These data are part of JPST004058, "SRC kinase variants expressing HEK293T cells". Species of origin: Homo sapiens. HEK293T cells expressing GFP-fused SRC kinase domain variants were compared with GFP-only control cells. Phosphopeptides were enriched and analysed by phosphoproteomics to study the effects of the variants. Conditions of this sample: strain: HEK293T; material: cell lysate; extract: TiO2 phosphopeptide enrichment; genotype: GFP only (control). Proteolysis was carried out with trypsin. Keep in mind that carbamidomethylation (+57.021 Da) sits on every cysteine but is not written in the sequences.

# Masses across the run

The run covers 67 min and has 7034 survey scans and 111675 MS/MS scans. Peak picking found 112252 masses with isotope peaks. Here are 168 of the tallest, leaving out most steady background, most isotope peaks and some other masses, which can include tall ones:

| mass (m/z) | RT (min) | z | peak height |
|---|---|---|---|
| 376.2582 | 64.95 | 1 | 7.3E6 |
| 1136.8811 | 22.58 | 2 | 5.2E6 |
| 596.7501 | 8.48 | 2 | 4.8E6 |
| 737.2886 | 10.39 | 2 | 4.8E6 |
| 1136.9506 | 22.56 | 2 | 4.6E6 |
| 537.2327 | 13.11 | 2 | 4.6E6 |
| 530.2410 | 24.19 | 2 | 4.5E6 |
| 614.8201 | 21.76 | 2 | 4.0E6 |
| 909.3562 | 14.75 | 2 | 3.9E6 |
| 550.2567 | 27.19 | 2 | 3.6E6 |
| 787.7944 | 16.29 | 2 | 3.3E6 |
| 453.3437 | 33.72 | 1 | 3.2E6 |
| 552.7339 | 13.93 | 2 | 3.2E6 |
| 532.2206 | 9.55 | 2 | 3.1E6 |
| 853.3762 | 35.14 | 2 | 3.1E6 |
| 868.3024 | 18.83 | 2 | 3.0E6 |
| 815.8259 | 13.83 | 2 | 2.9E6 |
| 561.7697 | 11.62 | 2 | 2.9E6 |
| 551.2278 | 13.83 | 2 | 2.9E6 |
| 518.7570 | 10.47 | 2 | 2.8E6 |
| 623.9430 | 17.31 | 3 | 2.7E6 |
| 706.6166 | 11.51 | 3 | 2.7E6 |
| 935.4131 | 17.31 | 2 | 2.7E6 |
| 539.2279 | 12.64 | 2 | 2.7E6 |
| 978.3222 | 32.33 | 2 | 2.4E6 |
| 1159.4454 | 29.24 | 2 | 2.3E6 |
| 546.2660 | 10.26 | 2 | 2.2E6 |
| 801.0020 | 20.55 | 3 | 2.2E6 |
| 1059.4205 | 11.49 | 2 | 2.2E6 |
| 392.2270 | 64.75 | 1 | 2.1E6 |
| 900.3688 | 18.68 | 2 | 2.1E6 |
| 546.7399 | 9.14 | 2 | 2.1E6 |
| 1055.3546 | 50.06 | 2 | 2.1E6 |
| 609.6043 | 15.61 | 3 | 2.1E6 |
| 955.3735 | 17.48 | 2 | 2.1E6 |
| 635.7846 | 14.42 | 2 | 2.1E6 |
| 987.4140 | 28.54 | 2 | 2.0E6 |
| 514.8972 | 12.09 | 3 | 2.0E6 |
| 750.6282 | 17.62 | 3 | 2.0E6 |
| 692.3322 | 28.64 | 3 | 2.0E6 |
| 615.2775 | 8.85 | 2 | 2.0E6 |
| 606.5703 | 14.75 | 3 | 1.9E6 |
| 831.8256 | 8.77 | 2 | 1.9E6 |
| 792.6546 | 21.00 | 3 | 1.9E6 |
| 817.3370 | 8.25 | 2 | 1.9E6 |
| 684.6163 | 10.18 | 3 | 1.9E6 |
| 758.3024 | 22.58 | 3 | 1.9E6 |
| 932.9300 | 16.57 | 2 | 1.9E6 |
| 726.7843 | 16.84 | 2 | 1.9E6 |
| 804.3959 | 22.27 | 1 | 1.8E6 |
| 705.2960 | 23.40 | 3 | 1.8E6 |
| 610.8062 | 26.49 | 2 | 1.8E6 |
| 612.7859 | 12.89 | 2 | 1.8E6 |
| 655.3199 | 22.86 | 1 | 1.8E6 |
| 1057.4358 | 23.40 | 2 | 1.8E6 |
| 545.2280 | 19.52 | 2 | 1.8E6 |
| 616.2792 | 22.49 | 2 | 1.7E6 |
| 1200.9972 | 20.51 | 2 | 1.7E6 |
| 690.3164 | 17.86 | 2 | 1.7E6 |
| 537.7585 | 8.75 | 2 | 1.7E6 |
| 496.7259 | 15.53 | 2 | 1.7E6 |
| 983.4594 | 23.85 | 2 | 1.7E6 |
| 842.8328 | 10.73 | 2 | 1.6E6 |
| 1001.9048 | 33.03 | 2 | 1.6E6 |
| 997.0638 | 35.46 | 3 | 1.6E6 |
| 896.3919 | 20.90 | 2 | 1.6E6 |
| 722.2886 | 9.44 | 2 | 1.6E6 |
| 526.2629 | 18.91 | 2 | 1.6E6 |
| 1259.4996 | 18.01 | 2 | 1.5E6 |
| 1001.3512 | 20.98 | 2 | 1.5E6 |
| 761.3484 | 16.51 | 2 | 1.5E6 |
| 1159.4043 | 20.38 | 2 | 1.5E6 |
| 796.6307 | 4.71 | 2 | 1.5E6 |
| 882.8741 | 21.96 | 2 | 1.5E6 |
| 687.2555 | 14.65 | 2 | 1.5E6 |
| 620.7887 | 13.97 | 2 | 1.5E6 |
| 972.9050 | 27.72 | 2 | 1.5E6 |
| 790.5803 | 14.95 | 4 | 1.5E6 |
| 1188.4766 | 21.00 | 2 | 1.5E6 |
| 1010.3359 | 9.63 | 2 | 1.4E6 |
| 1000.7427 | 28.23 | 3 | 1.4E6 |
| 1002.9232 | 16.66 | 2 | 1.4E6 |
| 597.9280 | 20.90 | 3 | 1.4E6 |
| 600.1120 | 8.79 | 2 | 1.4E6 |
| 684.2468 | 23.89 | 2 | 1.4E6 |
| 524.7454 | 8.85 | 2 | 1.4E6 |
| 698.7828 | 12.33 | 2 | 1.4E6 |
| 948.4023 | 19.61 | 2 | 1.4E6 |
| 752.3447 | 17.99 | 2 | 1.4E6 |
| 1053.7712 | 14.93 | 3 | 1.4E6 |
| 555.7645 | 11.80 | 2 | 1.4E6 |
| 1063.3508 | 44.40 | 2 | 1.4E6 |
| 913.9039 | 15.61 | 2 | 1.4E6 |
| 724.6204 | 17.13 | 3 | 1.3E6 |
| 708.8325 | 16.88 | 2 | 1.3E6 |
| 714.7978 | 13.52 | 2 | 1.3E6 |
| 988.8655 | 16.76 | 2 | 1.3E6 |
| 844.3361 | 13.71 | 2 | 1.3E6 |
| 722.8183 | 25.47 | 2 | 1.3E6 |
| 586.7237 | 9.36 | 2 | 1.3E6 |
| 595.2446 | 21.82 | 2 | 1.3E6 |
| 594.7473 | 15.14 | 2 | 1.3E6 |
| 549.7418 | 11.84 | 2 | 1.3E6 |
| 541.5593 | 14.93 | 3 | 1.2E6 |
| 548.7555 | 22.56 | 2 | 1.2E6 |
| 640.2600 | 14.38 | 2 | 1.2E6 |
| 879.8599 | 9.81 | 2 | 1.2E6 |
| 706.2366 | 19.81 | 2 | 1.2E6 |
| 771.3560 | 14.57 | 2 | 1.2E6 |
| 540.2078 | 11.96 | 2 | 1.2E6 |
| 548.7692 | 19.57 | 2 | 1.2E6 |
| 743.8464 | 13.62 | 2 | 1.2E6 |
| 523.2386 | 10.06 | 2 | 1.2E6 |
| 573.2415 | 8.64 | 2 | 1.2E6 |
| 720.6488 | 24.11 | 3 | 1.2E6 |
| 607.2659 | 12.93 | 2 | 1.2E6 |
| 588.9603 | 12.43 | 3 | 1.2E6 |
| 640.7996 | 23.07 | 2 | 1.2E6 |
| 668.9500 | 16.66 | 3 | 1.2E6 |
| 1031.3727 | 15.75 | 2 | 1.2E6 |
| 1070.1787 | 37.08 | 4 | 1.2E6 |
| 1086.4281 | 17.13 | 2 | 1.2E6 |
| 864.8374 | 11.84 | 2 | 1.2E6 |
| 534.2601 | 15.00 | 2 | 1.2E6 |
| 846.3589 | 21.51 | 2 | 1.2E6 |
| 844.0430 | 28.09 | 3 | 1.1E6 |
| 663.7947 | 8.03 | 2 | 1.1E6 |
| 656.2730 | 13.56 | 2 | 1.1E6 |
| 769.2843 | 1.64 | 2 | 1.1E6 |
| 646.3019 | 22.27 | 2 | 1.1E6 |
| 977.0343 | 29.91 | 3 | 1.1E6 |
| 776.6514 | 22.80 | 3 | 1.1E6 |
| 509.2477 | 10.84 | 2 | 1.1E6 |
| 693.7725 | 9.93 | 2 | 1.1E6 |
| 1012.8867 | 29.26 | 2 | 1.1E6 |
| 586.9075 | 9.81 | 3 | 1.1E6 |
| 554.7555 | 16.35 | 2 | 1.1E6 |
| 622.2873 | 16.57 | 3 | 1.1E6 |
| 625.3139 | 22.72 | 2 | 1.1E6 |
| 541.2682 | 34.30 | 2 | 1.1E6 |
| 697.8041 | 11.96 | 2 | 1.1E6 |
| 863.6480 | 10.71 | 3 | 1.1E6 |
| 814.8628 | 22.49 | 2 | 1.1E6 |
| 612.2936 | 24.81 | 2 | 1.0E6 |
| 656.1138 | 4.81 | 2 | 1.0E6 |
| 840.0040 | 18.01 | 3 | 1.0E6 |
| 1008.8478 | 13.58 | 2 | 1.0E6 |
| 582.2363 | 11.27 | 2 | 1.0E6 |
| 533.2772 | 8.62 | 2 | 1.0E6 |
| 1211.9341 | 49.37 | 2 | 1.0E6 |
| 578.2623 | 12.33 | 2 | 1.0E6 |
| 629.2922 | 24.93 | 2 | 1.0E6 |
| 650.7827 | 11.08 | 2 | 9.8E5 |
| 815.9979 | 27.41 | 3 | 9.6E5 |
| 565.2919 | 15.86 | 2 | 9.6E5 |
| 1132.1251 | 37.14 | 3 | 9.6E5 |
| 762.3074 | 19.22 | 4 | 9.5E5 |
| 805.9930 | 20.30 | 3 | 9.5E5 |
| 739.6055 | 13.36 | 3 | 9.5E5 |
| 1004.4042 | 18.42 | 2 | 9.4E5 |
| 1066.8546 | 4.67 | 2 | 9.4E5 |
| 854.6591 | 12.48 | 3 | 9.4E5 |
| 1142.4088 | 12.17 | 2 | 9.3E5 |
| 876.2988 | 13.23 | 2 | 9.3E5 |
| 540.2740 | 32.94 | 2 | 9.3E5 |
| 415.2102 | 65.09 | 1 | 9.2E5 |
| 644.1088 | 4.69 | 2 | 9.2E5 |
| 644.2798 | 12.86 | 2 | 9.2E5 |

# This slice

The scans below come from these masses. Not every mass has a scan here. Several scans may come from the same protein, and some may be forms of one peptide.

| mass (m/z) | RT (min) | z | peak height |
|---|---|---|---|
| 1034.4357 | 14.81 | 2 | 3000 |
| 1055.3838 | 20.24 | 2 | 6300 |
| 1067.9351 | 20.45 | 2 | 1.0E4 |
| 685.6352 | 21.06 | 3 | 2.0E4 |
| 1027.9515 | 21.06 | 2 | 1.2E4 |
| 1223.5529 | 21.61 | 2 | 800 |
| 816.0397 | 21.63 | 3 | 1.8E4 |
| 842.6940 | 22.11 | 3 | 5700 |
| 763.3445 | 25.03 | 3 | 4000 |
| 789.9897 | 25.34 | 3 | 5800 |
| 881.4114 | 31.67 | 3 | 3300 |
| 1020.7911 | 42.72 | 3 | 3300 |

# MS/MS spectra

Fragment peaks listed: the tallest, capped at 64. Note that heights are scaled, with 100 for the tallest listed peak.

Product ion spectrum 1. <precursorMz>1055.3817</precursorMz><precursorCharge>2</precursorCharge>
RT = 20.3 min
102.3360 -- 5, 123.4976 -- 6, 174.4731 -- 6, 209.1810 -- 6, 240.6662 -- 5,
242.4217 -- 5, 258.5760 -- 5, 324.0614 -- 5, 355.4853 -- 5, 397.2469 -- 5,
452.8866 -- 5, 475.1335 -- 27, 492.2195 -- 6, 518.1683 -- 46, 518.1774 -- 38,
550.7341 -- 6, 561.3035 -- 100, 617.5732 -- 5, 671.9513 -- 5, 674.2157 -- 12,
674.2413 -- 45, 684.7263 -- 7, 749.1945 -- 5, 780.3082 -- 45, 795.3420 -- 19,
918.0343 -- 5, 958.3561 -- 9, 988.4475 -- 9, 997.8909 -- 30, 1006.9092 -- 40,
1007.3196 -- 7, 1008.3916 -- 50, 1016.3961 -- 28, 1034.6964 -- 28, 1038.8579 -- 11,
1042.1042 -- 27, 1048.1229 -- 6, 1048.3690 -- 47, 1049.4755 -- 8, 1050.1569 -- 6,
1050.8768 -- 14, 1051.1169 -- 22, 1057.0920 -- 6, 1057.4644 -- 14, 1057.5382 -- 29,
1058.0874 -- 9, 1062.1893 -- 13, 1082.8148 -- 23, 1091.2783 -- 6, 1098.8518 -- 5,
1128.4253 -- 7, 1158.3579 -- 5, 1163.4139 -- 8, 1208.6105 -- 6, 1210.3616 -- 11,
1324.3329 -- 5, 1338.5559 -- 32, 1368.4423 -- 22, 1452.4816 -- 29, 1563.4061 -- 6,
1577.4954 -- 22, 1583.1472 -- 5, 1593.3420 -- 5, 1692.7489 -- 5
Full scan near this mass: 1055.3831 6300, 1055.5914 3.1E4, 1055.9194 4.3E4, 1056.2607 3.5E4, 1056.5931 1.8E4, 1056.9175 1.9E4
Peak identities:
mz,ion
561.3035,y5
1338.5559,y12
518.1774,b4
1368.4423,b12
674.2157,b6-H3PO4
Sequence: MPCESS[Phospho]PPESADT[Phospho]PTSTR [30%] / MPCESS[Phospho]PPES[Phospho]ADTPTSTR [15%] / MPCES[Phospho]SPPESADT[Phospho]PTSTR [10%] / MPCES[Phospho]SPPES[Phospho]ADTPTSTR [5%]
Too few site-determining ions to place the modification firmly.

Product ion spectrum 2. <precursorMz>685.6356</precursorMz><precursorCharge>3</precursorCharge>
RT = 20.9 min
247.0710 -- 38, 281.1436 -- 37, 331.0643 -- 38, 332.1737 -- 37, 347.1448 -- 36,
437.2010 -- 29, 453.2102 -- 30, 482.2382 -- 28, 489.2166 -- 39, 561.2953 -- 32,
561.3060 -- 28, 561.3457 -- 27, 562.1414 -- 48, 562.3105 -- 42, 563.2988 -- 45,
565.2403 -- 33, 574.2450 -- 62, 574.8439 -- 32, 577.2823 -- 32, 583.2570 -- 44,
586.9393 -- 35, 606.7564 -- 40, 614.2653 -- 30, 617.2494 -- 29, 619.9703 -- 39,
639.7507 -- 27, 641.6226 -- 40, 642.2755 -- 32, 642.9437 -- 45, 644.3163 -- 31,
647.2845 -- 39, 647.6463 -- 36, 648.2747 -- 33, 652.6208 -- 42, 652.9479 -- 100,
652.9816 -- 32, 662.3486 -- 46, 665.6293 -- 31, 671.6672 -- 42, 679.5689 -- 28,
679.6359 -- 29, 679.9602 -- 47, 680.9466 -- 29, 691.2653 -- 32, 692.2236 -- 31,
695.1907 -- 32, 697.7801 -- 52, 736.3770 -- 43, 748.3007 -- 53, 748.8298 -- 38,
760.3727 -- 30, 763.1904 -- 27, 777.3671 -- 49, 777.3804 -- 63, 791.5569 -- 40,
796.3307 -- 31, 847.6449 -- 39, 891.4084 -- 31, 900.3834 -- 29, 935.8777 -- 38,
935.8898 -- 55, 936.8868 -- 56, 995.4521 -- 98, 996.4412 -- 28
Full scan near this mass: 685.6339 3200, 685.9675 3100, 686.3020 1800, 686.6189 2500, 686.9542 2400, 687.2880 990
Peak identities:
mz,ion
561.2953,y5
662.3486,y6
777.3671,y7
995.4521,y9
935.8898,y16²⁺
574.2450,b10²⁺
796.3307,b14²⁺
489.2166,y9-H2O²⁺
736.3770,b7-H3PO4
565.2403,b10-H2O²⁺
652.9816,parent-H3PO4³⁺
679.6359,parent-H2O³⁺
679.9602,parent-NH3³⁺
Sequence: IACKS[Phospho]PPPESMDTPTSTR [90%]

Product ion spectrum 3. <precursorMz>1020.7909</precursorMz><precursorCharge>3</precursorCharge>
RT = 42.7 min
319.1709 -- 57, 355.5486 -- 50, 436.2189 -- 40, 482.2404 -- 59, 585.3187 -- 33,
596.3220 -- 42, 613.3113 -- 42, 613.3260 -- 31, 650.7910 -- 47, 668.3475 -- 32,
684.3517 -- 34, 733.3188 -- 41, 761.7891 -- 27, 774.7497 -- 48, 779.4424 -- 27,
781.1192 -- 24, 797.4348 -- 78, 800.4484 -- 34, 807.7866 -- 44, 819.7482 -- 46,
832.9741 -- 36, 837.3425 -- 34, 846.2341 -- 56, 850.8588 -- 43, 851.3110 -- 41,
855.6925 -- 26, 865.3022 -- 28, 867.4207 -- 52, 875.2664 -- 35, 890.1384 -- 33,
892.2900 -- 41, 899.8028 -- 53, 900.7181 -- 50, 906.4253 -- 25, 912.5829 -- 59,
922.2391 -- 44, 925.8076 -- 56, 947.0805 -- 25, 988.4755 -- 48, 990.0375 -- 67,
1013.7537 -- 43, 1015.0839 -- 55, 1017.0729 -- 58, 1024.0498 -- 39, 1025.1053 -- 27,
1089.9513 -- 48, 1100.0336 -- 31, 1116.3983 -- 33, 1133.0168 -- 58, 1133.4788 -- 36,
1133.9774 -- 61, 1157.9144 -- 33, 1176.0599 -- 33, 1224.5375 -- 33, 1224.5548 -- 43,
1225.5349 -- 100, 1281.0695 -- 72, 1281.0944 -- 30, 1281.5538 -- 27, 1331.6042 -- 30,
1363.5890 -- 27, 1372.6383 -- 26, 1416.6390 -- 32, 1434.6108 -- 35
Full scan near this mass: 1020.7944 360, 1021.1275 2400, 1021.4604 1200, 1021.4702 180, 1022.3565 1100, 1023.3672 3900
Peak identities:
mz,ion
1116.3983,y9
837.3425,y15²⁺
1224.5375,y23²⁺
1281.0695,y24²⁺
1416.6390,y27²⁺
613.3260,b6
684.3517,b7
797.4348,b8
1331.6042,b26²⁺
779.4424,b8-H2O
1224.5548,b24-H2O²⁺
1434.6108,b28-H2O²⁺
Sequence: EVGDVIALSDITSSGAADRSQEPS[Phospho]PVGS[Phospho]R [40%] / EVGDVIALSDITSSGAADRS[Phospho]QEPS[Phospho]PVGSR [35%]
Too few site-determining ions to place the modification firmly.

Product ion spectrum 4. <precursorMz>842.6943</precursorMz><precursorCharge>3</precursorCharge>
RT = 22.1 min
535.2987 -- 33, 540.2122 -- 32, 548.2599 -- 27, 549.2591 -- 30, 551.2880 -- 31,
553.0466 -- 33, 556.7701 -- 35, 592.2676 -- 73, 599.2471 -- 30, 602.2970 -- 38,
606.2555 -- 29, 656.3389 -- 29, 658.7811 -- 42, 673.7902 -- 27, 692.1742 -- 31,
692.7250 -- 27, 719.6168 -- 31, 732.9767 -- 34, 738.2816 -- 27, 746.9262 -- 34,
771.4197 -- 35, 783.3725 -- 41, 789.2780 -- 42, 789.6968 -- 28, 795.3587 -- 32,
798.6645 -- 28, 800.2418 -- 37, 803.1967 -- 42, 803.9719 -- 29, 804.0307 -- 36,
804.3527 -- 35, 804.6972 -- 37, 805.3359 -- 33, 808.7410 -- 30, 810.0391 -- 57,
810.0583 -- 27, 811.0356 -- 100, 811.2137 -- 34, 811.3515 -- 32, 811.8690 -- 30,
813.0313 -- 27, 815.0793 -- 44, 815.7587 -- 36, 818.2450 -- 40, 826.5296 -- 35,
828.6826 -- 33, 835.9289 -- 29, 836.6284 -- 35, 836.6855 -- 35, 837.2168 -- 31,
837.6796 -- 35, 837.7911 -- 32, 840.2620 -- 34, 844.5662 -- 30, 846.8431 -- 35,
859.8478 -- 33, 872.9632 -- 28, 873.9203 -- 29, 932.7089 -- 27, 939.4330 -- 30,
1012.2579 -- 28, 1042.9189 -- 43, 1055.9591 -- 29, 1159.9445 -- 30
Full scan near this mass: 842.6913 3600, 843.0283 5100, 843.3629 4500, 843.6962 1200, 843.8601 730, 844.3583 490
Peak identities: no ion series assigned
Sequence: none found

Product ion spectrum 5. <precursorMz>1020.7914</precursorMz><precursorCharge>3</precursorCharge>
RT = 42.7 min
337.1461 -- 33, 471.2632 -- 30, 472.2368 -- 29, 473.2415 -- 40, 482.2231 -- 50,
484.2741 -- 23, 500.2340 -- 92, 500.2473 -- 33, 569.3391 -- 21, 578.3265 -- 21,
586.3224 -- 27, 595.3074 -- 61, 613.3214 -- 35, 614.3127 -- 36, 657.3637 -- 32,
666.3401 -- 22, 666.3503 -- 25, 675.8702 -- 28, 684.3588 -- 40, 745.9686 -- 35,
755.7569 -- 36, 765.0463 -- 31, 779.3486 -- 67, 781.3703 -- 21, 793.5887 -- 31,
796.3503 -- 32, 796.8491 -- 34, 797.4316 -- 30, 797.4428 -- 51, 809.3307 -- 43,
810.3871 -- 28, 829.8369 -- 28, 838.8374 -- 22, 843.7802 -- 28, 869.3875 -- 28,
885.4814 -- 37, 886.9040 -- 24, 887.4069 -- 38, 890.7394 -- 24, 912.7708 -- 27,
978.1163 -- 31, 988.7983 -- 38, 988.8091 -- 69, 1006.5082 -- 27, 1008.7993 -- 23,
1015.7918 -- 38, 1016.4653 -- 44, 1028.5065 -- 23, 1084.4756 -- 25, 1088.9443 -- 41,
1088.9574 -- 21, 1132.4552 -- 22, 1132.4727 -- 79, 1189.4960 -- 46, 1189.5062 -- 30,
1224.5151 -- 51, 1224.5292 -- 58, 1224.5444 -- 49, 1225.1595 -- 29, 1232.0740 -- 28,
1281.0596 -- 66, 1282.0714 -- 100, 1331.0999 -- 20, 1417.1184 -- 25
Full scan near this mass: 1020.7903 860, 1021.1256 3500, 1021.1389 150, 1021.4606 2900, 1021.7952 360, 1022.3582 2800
Peak identities:
mz,ion
779.3486,y7
1088.9443,y20²⁺
1132.4727,y21²⁺
1224.5292,y23²⁺
1281.0596,y24²⁺
500.2340,b5
613.3214,b6
684.3588,b7
797.4428,b8
1232.0740,y24-H3PO4²⁺
482.2231,b5-H2O
595.3074,b6-H2O
666.3503,b7-H2O
1224.5444,b24-H3PO4²⁺
Sequence: EVGDVIALSDITSSGAADRS[Phospho]QEPS[Phospho]PVGSR [40%] / EVGDVIALSDITSS[Phospho]GAADRSQEPS[Phospho]PVGSR [15%] / EVGDVIALSDITS[Phospho]SGAADRSQEPS[Phospho]PVGSR [15%] / EVGDVIALSDITSSGAADRS[Phospho]QEPSPVGS[Phospho]R [5%]
Too few site-determining ions to place the modification firmly.

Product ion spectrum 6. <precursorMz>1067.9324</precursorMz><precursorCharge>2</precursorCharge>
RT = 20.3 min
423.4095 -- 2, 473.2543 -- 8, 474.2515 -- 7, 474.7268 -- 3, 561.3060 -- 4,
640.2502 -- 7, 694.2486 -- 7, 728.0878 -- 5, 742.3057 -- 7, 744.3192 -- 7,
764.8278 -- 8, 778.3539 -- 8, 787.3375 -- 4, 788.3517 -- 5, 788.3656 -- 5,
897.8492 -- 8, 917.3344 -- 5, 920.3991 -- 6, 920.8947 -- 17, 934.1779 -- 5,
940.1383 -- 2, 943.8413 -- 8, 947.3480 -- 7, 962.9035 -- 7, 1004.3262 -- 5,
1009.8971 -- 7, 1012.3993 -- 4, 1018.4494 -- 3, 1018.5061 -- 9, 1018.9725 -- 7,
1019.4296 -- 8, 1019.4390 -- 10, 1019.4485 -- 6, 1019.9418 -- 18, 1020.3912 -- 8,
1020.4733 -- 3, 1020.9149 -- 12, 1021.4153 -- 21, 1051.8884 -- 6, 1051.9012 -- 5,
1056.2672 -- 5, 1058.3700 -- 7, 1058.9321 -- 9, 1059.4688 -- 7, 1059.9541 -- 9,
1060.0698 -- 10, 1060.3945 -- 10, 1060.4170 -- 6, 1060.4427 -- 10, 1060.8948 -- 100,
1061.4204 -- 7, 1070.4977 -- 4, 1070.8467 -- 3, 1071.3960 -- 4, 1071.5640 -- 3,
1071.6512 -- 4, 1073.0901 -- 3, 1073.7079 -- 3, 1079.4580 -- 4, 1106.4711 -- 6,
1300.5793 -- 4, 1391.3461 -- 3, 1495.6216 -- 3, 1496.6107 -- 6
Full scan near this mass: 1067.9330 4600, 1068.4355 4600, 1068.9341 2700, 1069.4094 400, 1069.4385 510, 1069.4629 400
Peak identities:
mz,ion
561.3060,y5
742.3057,y6
1495.6216,y13
473.2543,b4
640.2502,b5
1060.4427,b9
1058.3700,y9-NH3
1106.4711,y10-H3PO4
1300.5793,y12-H3PO4
787.3375,b14-H3PO4²⁺
1058.9321,parent-H2O²⁺
Sequence: IACKS[Phospho]PPPESMDT[Phospho]PTSTR [70%] / IACKS[Phospho]PPPESMDTPTS[Phospho]TR [5%]
Too few site-determining ions to place the modification firmly.

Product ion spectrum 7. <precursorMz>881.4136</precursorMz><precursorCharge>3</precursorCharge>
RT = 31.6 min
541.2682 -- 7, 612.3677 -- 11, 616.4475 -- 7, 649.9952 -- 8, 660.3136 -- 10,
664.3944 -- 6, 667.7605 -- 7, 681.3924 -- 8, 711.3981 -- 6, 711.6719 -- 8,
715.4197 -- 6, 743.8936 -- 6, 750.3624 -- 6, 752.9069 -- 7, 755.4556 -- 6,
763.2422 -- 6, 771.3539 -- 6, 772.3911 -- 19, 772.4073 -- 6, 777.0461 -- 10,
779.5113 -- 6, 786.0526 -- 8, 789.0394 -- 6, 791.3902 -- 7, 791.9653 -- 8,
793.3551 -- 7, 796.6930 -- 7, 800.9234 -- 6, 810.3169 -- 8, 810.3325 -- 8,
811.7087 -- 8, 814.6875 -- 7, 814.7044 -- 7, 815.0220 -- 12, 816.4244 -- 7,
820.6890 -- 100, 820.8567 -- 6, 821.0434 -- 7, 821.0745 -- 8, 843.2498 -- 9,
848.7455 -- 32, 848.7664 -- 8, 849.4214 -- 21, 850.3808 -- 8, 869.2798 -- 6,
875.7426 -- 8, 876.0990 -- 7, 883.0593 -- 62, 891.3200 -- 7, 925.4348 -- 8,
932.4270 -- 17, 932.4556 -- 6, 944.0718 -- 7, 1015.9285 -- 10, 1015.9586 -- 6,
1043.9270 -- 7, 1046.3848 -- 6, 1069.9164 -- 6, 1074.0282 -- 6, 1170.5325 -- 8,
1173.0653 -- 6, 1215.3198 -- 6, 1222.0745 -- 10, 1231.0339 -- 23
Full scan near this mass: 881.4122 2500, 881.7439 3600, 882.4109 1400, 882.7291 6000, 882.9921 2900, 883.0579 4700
Peak identities:
mz,ion
772.3911,y7
932.4270,y16²⁺
1015.9285,y17²⁺
1222.0745,y21²⁺
612.3677,b6
1170.5325,b21²⁺
1173.0653,y21-H3PO4²⁺
681.3924,b7-H3PO4
848.7455,parent-H3PO4³⁺
875.7426,parent-NH3³⁺
Sequence: AQSLVIS[Phospho]PPAPS[Phospho]PRKT[Phospho]PVASDQR [60%]

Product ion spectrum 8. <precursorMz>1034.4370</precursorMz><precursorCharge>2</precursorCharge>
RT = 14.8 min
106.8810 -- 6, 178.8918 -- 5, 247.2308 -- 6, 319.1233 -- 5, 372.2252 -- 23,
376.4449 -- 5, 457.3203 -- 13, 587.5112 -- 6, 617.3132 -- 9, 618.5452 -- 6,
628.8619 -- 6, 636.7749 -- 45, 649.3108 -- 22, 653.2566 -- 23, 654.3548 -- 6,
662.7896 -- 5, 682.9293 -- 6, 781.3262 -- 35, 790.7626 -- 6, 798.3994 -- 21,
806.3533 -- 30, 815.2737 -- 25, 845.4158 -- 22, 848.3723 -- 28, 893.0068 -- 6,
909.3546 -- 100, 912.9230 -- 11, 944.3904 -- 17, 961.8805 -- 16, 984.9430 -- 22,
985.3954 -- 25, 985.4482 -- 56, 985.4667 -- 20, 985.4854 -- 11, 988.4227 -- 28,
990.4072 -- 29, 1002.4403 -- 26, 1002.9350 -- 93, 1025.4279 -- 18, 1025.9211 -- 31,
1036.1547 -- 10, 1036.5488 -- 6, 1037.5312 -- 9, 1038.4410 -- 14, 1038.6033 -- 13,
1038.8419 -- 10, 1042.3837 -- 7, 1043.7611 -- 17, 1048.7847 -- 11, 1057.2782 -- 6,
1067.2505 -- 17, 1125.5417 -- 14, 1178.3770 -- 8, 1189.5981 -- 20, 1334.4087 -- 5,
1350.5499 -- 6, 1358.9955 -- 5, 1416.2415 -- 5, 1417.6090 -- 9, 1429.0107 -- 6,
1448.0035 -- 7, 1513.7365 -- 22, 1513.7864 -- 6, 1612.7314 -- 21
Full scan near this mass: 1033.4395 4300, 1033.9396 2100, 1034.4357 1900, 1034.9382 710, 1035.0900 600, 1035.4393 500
Peak identities:
mz,ion
372.2252,y3
806.3533,y13²⁺
781.3262,b6
944.3904,b7
1513.7365,y13-H3PO4
848.3723,b14-H3PO4²⁺
985.4482,parent-H3PO4²⁺
1002.4403,parent-CH4SO²⁺
1025.4279,parent-H2O²⁺
1025.9211,parent-NH3²⁺
Sequence: M[Oxidation]KT[Phospho]PVQYS[Phospho]QQQNSPQK [70%] / M[Oxidation]KT[Phospho]PVQYSQQQNS[Phospho]PQK [20%]
Too few site-determining ions to place the modification firmly.

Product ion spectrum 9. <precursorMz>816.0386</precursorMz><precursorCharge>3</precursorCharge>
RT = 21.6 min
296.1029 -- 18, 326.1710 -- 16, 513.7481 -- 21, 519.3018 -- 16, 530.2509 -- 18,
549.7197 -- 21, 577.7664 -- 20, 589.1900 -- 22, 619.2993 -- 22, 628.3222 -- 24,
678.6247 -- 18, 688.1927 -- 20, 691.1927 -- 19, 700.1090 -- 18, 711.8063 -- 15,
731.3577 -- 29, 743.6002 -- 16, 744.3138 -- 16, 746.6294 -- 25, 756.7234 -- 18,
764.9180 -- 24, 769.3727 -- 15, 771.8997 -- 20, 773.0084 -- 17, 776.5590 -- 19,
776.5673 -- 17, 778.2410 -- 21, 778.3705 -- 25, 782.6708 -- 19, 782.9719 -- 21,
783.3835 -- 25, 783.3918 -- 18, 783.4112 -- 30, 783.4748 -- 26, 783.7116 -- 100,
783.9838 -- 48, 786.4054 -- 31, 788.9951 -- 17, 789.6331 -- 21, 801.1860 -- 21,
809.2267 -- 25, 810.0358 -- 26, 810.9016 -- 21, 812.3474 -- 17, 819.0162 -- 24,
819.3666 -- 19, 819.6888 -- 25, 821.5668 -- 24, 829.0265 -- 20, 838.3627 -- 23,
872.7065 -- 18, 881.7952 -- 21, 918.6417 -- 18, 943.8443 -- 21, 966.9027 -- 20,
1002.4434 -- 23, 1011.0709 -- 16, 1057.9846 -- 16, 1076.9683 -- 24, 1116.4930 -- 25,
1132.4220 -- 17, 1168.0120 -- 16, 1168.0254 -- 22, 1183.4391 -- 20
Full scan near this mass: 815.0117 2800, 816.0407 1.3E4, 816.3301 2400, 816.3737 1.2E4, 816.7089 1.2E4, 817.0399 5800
Peak identities:
mz,ion
731.3577,y13²⁺
1002.4434,y17²⁺
1116.4930,y19²⁺
711.8063,b12²⁺
326.1710,b3-H2O
1057.9846,b19-H3PO4²⁺
783.3835,parent-H3PO4³⁺
810.0358,parent-H2O³⁺
Sequence: ITEVSCKS[Phospho]PQPDPVKT[Phospho]PTSSK [35%] / ITEVSCKSPQPDPVKT[Phospho]PTSS[Phospho]K [10%] / ITEVSCKSPQPDPVKT[Phospho]PTS[Phospho]SK [10%] / ITEVSCKS[Phospho]PQPDPVKTPTSS[Phospho]K [5%]
Too few site-determining ions to place the modification firmly.

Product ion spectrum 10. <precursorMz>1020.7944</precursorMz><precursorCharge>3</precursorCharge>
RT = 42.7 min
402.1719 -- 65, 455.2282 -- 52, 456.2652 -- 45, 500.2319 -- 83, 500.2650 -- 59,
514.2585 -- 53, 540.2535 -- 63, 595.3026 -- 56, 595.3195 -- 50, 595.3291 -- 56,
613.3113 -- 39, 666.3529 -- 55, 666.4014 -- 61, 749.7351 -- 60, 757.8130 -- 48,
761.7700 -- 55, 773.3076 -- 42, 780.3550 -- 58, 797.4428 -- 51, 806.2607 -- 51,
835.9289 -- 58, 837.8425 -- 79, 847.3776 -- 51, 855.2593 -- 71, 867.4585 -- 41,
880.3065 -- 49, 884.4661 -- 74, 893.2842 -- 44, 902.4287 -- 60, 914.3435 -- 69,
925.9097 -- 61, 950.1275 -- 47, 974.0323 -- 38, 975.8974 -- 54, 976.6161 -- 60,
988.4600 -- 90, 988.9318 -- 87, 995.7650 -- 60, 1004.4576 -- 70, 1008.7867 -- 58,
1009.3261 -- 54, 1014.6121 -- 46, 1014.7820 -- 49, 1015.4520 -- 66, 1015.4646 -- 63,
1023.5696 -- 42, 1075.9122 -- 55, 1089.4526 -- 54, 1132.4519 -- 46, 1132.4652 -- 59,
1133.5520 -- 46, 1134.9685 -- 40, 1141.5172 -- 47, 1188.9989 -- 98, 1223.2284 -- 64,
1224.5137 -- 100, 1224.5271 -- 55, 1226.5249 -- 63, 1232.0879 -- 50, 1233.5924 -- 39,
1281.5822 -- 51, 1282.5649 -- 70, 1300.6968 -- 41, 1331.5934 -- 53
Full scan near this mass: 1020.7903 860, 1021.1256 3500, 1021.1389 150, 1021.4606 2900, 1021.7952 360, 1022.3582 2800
Peak identities:
mz,ion
773.3076,y13²⁺
1132.4652,y21²⁺
1188.9989,y22²⁺
1224.5271,y23²⁺
500.2319,b5
613.3113,b6
797.4428,b8
884.4661,b9
1331.5934,b26²⁺
925.9097,y18-H3PO4²⁺
1232.0879,y24-H3PO4²⁺
1281.5822,y25-H3PO4²⁺
595.3026,b6-H2O
666.3529,b7-H2O
1141.5172,b23-NH3²⁺
1014.7820,parent-H2O³⁺
Sequence: EVGDVIALSDITSSGAADRSQEPS[Phospho]PVGS[Phospho]R [50%] / EVGDVIALSDITSSGAADRS[Phospho]QEPS[Phospho]PVGSR [20%] / EVGDVIALSDITS[Phospho]SGAADRSQEPS[Phospho]PVGSR [5%]
Too few site-determining ions to place the modification firmly.

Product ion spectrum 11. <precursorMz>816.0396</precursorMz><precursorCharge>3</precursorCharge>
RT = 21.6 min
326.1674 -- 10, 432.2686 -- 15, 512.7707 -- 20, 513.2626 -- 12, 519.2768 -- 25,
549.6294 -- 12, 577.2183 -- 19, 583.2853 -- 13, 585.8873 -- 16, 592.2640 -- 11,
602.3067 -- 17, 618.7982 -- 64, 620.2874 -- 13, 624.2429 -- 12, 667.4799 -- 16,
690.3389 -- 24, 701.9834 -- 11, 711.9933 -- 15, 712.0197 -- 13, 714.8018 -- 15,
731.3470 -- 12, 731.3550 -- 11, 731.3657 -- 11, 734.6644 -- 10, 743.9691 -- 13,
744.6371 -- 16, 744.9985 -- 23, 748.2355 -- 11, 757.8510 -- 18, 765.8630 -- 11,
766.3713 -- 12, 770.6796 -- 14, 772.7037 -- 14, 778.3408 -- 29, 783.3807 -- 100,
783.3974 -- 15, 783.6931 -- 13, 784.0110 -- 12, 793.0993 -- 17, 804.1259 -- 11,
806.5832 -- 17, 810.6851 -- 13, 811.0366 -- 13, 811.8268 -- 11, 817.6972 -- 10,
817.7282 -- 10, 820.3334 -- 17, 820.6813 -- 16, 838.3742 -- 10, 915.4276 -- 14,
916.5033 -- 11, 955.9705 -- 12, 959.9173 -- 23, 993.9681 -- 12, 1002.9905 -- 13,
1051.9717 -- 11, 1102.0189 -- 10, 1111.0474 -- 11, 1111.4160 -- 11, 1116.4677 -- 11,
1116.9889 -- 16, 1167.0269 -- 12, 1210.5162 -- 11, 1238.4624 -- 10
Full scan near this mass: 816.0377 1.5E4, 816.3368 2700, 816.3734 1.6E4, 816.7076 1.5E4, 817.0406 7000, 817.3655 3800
Peak identities:
mz,ion
519.2768,y5
618.7982,y11²⁺
731.3550,y13²⁺
1051.9717,y18²⁺
1167.0269,y20²⁺
778.3408,y20³⁺
1210.5162,b10
602.3067,y6-H3PO4
765.8630,y14-H3PO4²⁺
1002.9905,y18-H3PO4²⁺
326.1674,b3-H2O
915.4276,b16-H3PO4²⁺
783.3807,parent-H3PO4³⁺
766.3713,y14-H3PO4²⁺ isotope
Sequence: ITEVSCKS[Phospho]PQPDPVKT[Phospho]PTSSK [85%]

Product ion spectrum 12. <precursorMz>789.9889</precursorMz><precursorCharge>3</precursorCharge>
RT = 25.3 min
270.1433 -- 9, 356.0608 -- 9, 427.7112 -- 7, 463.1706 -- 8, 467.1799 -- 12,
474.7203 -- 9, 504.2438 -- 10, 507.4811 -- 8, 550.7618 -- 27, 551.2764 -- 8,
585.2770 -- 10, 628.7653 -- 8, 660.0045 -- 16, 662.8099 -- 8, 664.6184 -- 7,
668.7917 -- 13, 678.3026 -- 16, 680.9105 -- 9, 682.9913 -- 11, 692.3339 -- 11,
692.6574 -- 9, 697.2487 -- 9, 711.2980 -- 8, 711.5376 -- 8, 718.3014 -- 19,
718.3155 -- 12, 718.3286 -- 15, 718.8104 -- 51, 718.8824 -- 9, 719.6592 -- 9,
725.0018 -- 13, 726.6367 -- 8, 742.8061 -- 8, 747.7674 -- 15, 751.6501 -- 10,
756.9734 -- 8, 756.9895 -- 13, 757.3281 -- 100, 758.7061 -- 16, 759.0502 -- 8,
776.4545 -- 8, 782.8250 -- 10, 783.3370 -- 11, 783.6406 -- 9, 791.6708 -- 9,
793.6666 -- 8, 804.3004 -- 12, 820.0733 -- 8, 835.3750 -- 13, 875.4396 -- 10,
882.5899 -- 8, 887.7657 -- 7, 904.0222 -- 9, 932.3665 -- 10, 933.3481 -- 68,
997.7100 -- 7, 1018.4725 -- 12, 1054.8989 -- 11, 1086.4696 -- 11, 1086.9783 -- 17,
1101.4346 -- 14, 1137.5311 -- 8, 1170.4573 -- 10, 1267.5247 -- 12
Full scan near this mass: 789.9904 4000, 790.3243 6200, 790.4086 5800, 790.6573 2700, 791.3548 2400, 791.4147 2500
Peak identities:
mz,ion
504.2438,y4
550.7618,y9²⁺
1267.5247,y10
718.3155,y12²⁺
782.8250,y13²⁺
804.3004,b9
933.3481,b10
467.1799,b10²⁺
1101.4346,b12
747.7674,b15²⁺
585.2770,y10-H3PO4²⁺
835.3750,b10-H3PO4
1170.4573,b13-H3PO4
757.3281,parent-H3PO4³⁺
Sequence: S[Phospho]GGSGHAVAEPAS[Phospho]PEQELDQNK [75%] / SGGS[Phospho]GHAVAEPAS[Phospho]PEQELDQNK [15%]
Too few site-determining ions to place the modification firmly.

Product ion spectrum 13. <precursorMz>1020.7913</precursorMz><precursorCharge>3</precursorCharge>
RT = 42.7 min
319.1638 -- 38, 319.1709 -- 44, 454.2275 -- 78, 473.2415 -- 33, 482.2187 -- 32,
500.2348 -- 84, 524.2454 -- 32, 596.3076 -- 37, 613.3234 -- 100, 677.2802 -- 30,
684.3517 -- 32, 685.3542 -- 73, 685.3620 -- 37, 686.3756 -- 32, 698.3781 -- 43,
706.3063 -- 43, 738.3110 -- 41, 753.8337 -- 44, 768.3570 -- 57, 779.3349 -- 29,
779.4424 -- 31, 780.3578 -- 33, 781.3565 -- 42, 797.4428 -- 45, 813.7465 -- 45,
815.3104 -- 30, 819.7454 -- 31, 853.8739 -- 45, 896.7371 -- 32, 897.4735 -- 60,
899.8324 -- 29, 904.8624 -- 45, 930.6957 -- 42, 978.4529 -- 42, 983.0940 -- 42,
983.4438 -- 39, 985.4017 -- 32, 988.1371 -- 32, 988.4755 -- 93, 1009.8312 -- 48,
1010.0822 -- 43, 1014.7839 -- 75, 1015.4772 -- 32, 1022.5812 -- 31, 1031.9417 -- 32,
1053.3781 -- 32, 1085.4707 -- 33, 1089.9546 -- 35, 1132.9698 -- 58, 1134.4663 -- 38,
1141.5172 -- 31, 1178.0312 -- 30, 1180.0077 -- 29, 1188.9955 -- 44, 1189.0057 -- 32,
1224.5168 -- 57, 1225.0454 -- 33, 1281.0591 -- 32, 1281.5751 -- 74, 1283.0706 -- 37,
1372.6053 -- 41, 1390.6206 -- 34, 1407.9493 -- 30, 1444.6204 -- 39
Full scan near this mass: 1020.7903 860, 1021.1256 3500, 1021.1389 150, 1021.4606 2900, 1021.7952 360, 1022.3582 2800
Peak identities:
mz,ion
319.1709,y3
779.3349,y7
1189.0057,y22²⁺
1224.5168,y23²⁺
1281.0591,y24²⁺
500.2348,b5
613.3234,b6
684.3517,b7
797.4428,b8
1141.5172,b22²⁺
1180.0077,y22-H2O²⁺
482.2187,b5-H2O
779.4424,b8-H2O
988.1371,parent-H3PO4³⁺
1014.7839,parent-H2O³⁺
988.4755,parent-H3PO4³⁺ isotope
Sequence: EVGDVIALSDITSSGAADRS[Phospho]QEPS[Phospho]PVGSR [25%] / EVGDVIALSDITSS[Phospho]GAADRSQEPS[Phospho]PVGSR [10%] / EVGDVIALSDITS[Phospho]SGAADRSQEPS[Phospho]PVGSR [10%] / EVGDVIALS[Phospho]DITSSGAADRSQEPS[Phospho]PVGSR [5%]
Too few site-determining ions to place the modification firmly.

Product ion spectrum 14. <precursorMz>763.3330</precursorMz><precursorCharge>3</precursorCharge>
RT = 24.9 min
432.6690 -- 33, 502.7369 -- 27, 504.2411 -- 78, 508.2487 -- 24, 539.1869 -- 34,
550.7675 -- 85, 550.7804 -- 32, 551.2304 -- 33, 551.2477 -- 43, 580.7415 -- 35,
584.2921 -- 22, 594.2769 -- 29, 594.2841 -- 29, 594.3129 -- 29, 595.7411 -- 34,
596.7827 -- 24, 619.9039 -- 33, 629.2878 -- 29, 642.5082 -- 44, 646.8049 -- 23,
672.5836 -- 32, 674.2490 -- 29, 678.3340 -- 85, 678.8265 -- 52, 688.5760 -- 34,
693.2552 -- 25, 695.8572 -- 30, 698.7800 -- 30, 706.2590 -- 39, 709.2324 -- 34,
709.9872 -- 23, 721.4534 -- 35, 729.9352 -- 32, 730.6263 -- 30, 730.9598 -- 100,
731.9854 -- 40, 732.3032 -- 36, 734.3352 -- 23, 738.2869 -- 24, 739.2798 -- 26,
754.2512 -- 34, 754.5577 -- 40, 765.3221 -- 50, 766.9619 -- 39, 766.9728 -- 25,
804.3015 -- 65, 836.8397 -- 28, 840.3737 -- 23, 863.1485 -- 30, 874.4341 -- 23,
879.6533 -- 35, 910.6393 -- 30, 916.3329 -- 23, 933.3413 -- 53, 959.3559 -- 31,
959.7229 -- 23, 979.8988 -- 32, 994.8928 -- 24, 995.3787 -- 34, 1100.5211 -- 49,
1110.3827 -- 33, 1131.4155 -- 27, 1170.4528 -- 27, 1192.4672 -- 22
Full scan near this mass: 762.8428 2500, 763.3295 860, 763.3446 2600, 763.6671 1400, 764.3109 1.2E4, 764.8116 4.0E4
Peak identities:
mz,ion
504.2411,y4
874.4341,y7
1100.5211,y9
550.7675,y9²⁺
594.2841,y10²⁺
678.3340,y12²⁺
804.3015,b9
933.3413,b10
551.2304,b12²⁺
734.3352,y13-NH3²⁺
1170.4528,b13-H2O
594.2769,b14-H3PO4²⁺
698.7800,b15-H2O²⁺
Sequence: S[Phospho]GGSGHAVAEPASPEQELDQNK [70%] / SGGS[Phospho]GHAVAEPASPEQELDQNK [20%]
Too few site-determining ions to place the modification firmly.

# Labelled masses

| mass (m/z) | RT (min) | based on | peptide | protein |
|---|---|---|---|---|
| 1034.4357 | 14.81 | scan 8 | M[Oxidation]KT[Phospho]PVQYS[Phospho]QQQNSPQK (site uncertain) | MKI67 |
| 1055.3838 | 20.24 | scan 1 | MPCESS[Phospho]PPESADT[Phospho]PTSTR (only a guess) | MKI67, if the peptide is right |
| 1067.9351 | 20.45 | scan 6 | IACKS[Phospho]PPPESMDT[Phospho]PTSTR (uncertain) | MKI67, if the peptide is right |
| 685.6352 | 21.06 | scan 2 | IACKS[Phospho]PPPESMDTPTSTR | MKI67 |
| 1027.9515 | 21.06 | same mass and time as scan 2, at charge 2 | IACKS[Phospho]PPPESMDTPTSTR | MKI67 |
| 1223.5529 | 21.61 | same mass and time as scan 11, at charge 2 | ITEVSCKS[Phospho]PQPDPVKT[Phospho]PTSSK | MKI67 |
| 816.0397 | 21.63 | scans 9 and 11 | ITEVSCKS[Phospho]PQPDPVKT[Phospho]PTSSK | MKI67 |
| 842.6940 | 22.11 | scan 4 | unlabelled | - |
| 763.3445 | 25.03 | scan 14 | S[Phospho]GGSGHAVAEPASPEQELDQNK (site uncertain) | MKI67 |
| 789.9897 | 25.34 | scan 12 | S[Phospho]GGSGHAVAEPAS[Phospho]PEQELDQNK (site uncertain) | MKI67 |
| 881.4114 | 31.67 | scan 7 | AQSLVIS[Phospho]PPAPS[Phospho]PRKT[Phospho]PVASDQR (uncertain) | MKI67, if the peptide is right |
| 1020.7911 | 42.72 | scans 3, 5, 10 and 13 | EVGDVIALSDITSSGAADRSQEPS[Phospho]PVGS[Phospho]R (only a guess) | GRAMD1A, if the peptide is right |

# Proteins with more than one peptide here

- Scans 2, 8, 11, 12 and 14: 4 peptides of Proliferation marker protein Ki-67 (MKI67, P46013). These scans cover residues 296-317, 345-360, 1976-1996 and 2101-2118 of its 3256 residues. Scans 1, 6, 7 and 9 may belong here too.